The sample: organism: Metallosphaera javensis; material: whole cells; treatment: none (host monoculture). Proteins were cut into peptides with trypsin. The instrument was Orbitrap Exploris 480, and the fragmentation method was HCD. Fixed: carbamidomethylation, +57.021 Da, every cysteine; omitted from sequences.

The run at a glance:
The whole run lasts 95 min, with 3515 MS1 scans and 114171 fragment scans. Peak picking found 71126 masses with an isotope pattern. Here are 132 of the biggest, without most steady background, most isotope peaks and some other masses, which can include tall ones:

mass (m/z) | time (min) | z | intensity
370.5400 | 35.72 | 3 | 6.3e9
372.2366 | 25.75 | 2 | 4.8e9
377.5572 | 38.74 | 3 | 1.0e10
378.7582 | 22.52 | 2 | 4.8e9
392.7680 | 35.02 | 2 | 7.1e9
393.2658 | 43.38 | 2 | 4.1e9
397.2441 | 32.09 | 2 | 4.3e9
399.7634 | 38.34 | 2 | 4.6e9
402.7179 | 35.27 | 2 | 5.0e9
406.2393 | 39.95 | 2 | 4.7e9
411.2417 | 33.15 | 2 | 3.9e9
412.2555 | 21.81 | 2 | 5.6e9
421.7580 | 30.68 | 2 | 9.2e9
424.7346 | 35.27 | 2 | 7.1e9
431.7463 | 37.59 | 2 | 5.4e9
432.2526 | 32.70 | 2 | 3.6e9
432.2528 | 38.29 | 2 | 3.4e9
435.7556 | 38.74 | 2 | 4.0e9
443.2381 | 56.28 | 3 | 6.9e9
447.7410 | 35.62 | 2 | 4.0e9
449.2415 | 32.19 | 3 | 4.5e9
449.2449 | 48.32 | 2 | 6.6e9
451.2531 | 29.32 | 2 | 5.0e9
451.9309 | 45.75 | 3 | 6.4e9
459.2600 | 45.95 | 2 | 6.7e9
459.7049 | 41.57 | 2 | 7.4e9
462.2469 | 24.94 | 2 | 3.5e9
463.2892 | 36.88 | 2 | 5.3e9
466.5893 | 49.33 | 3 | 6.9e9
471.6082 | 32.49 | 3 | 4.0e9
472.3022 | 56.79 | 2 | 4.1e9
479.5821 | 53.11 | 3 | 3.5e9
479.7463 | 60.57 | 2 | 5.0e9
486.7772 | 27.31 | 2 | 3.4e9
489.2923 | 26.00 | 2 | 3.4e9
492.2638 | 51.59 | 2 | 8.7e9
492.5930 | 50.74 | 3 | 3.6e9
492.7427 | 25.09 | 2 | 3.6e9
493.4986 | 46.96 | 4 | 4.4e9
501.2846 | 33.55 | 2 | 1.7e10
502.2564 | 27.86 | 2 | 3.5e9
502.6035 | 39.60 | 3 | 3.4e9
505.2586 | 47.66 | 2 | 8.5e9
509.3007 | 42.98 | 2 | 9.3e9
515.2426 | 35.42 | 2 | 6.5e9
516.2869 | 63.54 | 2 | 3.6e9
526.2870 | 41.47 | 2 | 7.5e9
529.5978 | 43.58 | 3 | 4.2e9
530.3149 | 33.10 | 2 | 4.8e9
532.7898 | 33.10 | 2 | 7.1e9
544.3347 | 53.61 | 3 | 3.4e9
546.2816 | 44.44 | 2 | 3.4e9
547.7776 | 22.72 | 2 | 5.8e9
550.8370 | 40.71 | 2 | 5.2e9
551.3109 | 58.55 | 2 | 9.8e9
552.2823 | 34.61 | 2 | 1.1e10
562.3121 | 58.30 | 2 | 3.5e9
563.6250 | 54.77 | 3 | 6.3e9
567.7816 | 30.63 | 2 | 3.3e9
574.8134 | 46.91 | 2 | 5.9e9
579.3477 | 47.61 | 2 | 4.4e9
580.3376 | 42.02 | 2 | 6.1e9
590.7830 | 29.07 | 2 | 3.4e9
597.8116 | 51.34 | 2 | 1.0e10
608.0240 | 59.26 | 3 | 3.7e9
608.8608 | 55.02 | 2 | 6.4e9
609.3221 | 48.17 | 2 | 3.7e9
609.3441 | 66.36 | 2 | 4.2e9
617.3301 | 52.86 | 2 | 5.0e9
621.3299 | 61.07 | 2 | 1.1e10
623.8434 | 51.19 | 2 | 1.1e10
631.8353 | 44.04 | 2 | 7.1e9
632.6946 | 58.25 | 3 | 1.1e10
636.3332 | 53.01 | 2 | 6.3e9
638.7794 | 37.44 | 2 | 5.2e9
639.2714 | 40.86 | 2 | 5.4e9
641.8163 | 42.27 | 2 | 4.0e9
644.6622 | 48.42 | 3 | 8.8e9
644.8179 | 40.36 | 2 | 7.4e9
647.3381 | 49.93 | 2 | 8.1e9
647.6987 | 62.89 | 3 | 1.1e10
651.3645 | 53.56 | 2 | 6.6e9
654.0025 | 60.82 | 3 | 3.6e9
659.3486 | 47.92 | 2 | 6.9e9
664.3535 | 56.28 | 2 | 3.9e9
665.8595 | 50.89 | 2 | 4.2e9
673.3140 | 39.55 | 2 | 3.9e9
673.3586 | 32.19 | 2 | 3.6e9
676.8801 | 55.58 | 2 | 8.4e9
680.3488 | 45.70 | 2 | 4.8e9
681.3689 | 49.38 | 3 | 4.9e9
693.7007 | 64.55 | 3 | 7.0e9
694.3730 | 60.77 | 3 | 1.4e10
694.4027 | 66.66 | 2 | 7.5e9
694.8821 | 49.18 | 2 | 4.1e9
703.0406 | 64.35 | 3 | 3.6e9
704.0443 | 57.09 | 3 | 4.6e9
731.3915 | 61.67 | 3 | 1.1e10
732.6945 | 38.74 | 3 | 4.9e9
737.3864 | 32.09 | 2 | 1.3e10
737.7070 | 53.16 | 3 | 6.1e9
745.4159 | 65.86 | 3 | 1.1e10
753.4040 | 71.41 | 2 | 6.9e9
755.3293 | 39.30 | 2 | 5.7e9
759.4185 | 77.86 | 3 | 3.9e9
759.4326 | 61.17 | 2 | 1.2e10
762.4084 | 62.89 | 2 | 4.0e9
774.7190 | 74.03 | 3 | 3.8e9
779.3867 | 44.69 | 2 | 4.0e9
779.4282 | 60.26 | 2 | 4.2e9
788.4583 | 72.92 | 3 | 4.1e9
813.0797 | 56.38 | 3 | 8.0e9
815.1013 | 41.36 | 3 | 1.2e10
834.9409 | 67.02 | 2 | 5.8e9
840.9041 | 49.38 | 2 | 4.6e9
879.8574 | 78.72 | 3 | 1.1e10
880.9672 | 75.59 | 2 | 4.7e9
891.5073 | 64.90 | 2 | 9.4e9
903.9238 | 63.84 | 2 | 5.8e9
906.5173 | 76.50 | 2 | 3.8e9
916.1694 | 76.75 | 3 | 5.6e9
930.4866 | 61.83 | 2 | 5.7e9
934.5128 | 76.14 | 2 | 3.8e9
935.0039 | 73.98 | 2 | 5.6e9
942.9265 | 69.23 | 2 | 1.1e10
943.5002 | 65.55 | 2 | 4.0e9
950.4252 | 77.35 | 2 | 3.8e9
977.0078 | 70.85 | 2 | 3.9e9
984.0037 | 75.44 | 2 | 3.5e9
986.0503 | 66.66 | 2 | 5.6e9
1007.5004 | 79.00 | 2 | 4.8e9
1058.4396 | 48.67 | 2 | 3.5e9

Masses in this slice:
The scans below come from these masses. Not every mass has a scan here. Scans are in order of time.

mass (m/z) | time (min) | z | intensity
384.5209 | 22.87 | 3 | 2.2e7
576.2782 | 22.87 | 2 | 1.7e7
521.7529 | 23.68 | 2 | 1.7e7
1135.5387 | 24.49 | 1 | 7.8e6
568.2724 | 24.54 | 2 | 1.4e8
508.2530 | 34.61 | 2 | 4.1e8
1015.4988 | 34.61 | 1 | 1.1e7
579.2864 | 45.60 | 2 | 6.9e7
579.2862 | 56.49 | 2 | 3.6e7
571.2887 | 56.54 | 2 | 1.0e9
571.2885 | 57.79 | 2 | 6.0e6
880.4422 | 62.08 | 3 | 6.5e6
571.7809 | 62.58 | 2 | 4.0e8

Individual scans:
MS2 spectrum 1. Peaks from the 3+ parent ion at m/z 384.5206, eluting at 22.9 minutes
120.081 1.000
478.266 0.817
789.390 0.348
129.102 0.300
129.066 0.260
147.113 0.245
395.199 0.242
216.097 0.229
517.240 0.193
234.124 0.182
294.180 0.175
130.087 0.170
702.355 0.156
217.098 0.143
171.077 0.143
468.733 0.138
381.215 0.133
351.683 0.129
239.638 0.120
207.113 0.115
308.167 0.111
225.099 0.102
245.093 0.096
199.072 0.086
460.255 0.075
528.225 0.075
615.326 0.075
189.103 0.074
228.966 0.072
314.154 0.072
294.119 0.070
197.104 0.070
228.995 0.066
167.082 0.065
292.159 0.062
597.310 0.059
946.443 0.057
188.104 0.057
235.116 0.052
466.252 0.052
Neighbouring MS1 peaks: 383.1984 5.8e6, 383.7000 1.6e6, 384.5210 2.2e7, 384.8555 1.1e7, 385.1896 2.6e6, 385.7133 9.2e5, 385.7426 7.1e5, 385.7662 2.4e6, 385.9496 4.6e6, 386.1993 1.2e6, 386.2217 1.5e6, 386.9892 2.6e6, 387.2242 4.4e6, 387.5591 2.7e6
Top candidate: TNFSSHPSFK [very strong, 99%]
Labelled peaks:
120.081,imm. F
478.266,y4
789.390,y7
129.102,y1-H2O
147.113,y1
395.199,y7++
216.097,b2
517.240,y9-NH3++
294.180,y2
130.087,y1-NH3
702.355,y6
468.733,y8++
381.215,y3
351.683,y6++
239.638,y4++
308.167,y5++
225.099,SH internal
199.072,b2-NH3
460.255,y4-H2O
615.326,y5
197.104,SH-CO internal
597.310,y5-H2O
188.104,a2

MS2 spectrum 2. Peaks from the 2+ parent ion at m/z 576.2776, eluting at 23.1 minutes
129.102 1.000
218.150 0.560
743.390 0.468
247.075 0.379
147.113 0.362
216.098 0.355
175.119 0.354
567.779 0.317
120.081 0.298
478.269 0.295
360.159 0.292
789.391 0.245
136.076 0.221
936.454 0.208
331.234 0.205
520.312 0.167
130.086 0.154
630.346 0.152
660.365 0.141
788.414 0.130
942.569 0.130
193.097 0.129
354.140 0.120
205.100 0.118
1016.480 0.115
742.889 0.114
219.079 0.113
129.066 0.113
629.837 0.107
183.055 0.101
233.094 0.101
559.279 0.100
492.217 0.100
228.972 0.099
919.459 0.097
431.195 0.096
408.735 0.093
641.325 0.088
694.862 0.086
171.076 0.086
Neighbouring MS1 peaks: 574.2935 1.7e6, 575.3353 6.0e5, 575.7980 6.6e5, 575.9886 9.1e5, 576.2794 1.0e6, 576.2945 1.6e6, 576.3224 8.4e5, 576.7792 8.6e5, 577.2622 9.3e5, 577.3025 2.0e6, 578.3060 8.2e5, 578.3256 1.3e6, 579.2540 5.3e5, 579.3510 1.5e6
Same neutral mass as scan 1, at another charge and at about the same time. Recurring here: scan 1's b2, y1, y4 and y7.
Top candidate: TNFSSHPSFK [strong, 90%]
Labelled peaks:
129.102,y1-H2O
147.113,y1
216.098,b2
120.081,imm. F
478.269,y4
789.391,y7
936.454,y8
130.086,y1-NH3

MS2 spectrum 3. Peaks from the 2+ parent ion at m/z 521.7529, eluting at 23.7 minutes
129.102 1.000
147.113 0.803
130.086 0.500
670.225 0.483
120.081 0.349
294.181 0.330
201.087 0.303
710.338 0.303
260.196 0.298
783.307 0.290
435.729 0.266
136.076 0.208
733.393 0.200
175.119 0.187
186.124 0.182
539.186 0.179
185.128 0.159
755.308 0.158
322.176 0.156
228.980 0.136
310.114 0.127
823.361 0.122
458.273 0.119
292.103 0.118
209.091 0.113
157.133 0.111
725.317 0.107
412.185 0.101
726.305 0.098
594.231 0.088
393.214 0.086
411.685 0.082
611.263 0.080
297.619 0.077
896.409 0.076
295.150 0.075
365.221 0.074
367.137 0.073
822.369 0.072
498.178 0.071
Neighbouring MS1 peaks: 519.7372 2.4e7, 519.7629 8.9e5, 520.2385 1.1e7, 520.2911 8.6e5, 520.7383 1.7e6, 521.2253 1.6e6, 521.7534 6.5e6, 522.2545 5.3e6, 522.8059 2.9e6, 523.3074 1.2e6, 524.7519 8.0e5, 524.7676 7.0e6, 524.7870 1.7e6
Top candidate: GDHGGDMILK [very strong, 99%]
Labelled peaks:
129.102,y1-H2O
147.113,y1
130.086,y1-NH3
670.225,b7
260.196,y2
783.307,b8
435.729,y8++
733.393,y7
539.186,b6
310.114,b3
292.103,b3-H2O
367.137,b4

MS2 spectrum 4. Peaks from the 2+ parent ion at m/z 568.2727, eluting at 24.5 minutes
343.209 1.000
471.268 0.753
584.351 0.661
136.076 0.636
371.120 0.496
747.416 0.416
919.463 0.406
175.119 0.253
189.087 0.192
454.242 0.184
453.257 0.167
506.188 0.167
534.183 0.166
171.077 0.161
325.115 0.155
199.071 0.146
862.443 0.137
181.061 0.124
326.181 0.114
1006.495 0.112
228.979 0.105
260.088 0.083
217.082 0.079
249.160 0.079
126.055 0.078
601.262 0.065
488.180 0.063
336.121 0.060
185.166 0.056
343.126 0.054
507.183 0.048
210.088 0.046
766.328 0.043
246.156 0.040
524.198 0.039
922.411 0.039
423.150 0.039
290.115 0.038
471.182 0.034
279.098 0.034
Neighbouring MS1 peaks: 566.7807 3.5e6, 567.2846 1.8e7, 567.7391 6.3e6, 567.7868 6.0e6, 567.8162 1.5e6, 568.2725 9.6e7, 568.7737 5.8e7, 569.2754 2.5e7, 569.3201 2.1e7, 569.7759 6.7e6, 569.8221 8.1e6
Top candidate: ESGDYIQPAR [very strong, 99%]
Labelled peaks:
343.209,y3
471.268,y4
584.351,y5
136.076,imm. Y
371.120,b4-H2O
747.416,y6
919.463,y8
175.119,y1
189.087,a2
454.242,y4-NH3
453.257,y4-H2O
534.183,b5-H2O
199.071,b2-H2O
862.443,y7
326.181,y3-NH3
1006.495,y9
260.088,SGD internal
217.082,b2
336.121,GDY internal
246.156,y2
423.150,SGDY internal
279.098,DY internal

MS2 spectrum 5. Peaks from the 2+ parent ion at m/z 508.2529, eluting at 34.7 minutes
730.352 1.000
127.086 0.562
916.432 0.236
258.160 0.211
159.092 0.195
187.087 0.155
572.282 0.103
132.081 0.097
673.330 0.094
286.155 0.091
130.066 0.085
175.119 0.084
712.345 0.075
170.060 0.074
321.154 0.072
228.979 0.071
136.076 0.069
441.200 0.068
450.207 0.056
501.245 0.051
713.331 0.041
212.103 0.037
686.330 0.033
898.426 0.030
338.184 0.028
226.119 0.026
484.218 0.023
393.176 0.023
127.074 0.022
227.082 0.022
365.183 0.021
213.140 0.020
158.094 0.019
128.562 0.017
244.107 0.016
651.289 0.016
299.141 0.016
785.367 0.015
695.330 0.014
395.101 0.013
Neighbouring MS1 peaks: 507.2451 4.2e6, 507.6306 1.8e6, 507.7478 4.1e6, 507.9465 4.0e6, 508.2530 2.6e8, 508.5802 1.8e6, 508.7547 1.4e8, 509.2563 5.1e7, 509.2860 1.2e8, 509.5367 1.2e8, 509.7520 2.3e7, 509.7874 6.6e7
Top candidate: VWGTAYYR [very strong, 99%]
Labelled peaks:
730.352,y6
916.432,y7
258.160,a2
159.092,imm. W
572.282,y4
673.330,y5
286.155,b2
175.119,y1
712.345,y6-H2O
321.154,y2-NH3
136.076,imm. Y
450.207,y7-NH3++
501.245,y3
713.331,y6-NH3
898.426,y7-H2O
338.184,y2
484.218,y3-NH3
393.176,GTAY internal
158.094,y1-NH3
244.107,WG internal

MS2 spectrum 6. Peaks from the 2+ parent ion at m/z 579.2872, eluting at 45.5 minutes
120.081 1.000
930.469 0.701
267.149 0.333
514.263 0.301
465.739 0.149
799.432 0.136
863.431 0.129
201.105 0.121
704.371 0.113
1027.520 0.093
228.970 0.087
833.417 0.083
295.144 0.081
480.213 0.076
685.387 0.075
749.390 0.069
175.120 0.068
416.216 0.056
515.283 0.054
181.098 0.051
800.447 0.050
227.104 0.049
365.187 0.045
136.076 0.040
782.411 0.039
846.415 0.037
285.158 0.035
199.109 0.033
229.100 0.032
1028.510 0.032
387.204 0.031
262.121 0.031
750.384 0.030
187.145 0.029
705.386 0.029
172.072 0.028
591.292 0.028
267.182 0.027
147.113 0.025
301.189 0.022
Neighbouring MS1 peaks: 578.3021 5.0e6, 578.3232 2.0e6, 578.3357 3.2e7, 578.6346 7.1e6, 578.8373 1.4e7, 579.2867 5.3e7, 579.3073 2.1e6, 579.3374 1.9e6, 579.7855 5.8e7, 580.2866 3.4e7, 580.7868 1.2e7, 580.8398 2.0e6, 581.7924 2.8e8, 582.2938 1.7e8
Top candidate: FFNGLVDM[Oxidation]AK [very strong, 99%]
Labelled peaks:
120.081,imm. F
267.149,a2
799.432,y8-CH4SO
863.431,y8
295.144,b2
480.213,y4
685.387,y7-CH4SO
749.390,y7
416.216,y4-CH4SO
515.283,y5-CH4SO
365.187,y3
285.158,NGL internal
262.121,FN internal
172.072,NG internal
147.113,y1
301.189,y3-CH4SO
Probable co-eluting peptide: MPPELETWR (2+), giving y1 175.120, b2 229.100, y4 591.292, y5 704.371, y6 833.417, y7 930.469, y8 1027.520

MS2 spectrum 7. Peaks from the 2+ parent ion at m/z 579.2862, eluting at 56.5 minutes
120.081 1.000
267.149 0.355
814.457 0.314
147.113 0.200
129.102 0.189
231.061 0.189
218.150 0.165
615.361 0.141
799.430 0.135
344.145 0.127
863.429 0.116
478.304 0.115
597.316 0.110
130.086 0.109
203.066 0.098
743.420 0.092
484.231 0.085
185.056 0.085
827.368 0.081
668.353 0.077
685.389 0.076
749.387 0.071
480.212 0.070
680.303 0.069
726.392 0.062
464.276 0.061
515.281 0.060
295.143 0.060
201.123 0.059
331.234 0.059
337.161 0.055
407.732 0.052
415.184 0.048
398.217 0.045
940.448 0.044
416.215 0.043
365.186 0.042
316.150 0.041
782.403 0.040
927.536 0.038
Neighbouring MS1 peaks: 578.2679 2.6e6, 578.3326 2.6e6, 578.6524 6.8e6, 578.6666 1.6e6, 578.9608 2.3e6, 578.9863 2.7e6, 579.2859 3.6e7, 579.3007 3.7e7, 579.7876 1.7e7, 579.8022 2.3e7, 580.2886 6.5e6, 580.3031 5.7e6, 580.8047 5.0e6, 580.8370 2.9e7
The same precursor as scan 6, but 11 min later. Shared peaks include scan 6's b2, y1, y3, y4, y7 and y8.
Top candidate: FFNGLVDM[Oxidation]AK [very strong, 99%]
Labelled peaks:
120.081,imm. F
267.149,a2
147.113,y1
129.102,y1-H2O
218.150,y2
799.430,y8-CH4SO
863.429,y8
130.086,y1-NH3
685.389,y7-CH4SO
749.387,y7
480.212,y4
515.281,y5-CH4SO
295.143,b2
201.123,y2-NH3
416.215,y4-CH4SO
365.186,y3

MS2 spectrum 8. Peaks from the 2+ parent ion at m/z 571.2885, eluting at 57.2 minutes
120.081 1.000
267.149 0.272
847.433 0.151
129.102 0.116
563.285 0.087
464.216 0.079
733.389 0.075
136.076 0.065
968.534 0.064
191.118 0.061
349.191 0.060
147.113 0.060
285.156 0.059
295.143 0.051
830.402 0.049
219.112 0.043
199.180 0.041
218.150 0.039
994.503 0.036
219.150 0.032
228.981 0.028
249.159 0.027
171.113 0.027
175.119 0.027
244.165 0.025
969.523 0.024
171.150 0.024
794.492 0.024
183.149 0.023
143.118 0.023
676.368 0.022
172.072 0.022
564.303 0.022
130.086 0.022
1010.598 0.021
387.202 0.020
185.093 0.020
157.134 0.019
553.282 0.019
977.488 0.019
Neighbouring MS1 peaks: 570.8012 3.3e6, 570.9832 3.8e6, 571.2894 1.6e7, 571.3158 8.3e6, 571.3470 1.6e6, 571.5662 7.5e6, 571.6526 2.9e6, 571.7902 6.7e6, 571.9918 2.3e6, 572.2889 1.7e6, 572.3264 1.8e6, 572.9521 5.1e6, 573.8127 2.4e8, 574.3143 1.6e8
Against scan 7, this peptide measures about 16.00 Da lighter. Shared peaks include scan 7's b2, y1 and y2. Shifted by that mass: scan 7's y3 to 349.191, y4 to 464.216, y7 to 733.389, y8 to 847.433.
Top candidate: FFNGLVDMAK [very strong, 99%]
Labelled peaks:
120.081,imm. F
267.149,a2
847.433,y8
129.102,y1-H2O
563.285,y5
464.216,y4
733.389,y7
349.191,y3
147.113,y1
285.156,NGL internal
295.143,b2
830.402,y8-NH3
218.150,y2
994.503,y9
171.113,GL internal
143.118,GL-CO internal
676.368,y6
172.072,NG internal
130.086,y1-NH3

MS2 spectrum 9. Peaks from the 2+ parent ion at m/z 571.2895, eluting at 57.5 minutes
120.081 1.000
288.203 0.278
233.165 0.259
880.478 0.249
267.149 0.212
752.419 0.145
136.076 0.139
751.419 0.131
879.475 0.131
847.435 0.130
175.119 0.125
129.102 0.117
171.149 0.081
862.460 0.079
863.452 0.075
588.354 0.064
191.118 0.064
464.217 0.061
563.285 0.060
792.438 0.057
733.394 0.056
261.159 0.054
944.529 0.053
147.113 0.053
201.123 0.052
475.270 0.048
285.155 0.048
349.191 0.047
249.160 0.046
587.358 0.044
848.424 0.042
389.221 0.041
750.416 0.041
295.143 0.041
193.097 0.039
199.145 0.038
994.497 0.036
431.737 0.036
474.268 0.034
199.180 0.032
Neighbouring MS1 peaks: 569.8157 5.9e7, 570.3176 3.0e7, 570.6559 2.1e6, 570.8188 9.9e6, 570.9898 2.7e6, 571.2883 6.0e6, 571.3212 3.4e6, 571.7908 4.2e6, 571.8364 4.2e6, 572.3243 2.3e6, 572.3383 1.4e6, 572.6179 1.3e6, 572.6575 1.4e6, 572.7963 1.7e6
The same precursor as scan 8 and at about the same time. Recurring here: that scan's b2, y1, y3, y4, y5, y7, y8 and y9.
Top candidate: FFNGLVDMAK [very strong, 99%]
Labelled peaks:
120.081,imm. F
267.149,a2
847.435,y8
129.102,y1-H2O
464.217,y4
563.285,y5
733.394,y7
147.113,y1
201.123,y2-NH3
285.155,NGL internal
349.191,y3
295.143,b2
994.497,y9

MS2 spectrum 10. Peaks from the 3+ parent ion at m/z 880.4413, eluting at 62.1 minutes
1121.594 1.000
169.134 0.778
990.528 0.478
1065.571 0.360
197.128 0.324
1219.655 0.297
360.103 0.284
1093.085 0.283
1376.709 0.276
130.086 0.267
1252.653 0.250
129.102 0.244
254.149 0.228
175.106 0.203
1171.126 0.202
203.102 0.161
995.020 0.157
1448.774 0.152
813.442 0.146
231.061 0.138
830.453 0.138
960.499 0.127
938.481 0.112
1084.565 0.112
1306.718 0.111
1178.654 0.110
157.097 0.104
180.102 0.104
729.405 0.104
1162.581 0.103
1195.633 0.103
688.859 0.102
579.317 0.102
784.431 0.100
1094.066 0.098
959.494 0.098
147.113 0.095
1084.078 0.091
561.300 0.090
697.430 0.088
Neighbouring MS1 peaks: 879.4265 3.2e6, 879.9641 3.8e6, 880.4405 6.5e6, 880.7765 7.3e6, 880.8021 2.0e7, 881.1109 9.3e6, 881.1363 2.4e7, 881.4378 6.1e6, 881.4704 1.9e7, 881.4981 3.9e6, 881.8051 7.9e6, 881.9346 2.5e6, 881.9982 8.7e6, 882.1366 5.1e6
Top candidate: DN[Deamidated]EISAILDKYPSAPGHTLVMPNR [strong, 90%]
Labelled peaks:
1121.594,y10
360.103,b3
1376.709,y13
231.061,b2
830.453,y7
729.405,y6
688.859,y13++
1084.078,y20++
561.300,y10++

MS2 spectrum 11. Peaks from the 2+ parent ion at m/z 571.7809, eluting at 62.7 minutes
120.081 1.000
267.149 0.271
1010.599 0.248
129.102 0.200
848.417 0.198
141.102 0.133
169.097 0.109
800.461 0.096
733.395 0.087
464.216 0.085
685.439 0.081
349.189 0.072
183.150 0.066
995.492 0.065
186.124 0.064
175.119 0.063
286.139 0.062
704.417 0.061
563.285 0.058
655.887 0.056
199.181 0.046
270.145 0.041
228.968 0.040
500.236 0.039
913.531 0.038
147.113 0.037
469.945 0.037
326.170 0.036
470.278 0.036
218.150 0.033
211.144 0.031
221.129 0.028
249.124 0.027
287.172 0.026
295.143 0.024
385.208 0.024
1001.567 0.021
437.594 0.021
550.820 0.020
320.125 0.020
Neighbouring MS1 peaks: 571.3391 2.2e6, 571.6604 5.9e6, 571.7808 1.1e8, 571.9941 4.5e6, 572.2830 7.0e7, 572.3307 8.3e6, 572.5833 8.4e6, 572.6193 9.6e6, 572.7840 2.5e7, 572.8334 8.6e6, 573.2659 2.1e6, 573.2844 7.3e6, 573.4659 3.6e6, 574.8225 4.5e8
Relative to scan 9, this peptide measures about 0.98 Da heavier. Recurring here: that scan's b2, y1, y3, y4, y5 and y7. Shifted by that mass: scan 9's y8 to 848.417, y9 to 995.492.
Top candidate: FFN[Deamidated]GLVDMAK [very strong, 99%]
Labelled peaks:
120.081,imm. F
267.149,a2
129.102,y1-H2O
848.417,y8
733.395,y7
464.216,y4
349.189,y3
995.492,y9
286.139,N[Deamidated]GL internal
563.285,y5
147.113,y1
218.150,y2
295.143,b2
385.208,N[Deamidated]GLV internal
320.125,FN[Deamidated]G internal

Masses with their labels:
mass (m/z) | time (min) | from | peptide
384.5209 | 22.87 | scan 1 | TNFSSHPSFK
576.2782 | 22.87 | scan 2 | TNFSSHPSFK
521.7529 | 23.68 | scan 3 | GDHGGDMILK
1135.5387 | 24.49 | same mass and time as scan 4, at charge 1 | ESGDYIQPAR
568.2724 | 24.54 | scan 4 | ESGDYIQPAR
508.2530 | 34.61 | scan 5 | VWGTAYYR
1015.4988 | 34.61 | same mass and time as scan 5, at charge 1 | VWGTAYYR
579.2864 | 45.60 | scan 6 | FFNGLVDM[Oxidation]AK
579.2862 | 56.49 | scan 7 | FFNGLVDM[Oxidation]AK
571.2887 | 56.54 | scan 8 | FFNGLVDMAK
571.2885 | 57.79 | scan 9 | FFNGLVDMAK
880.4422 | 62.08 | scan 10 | DN[Deamidated]EISAILDKYPSAPGHTLVMPNR
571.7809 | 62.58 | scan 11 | FFN[Deamidated]GLVDMAK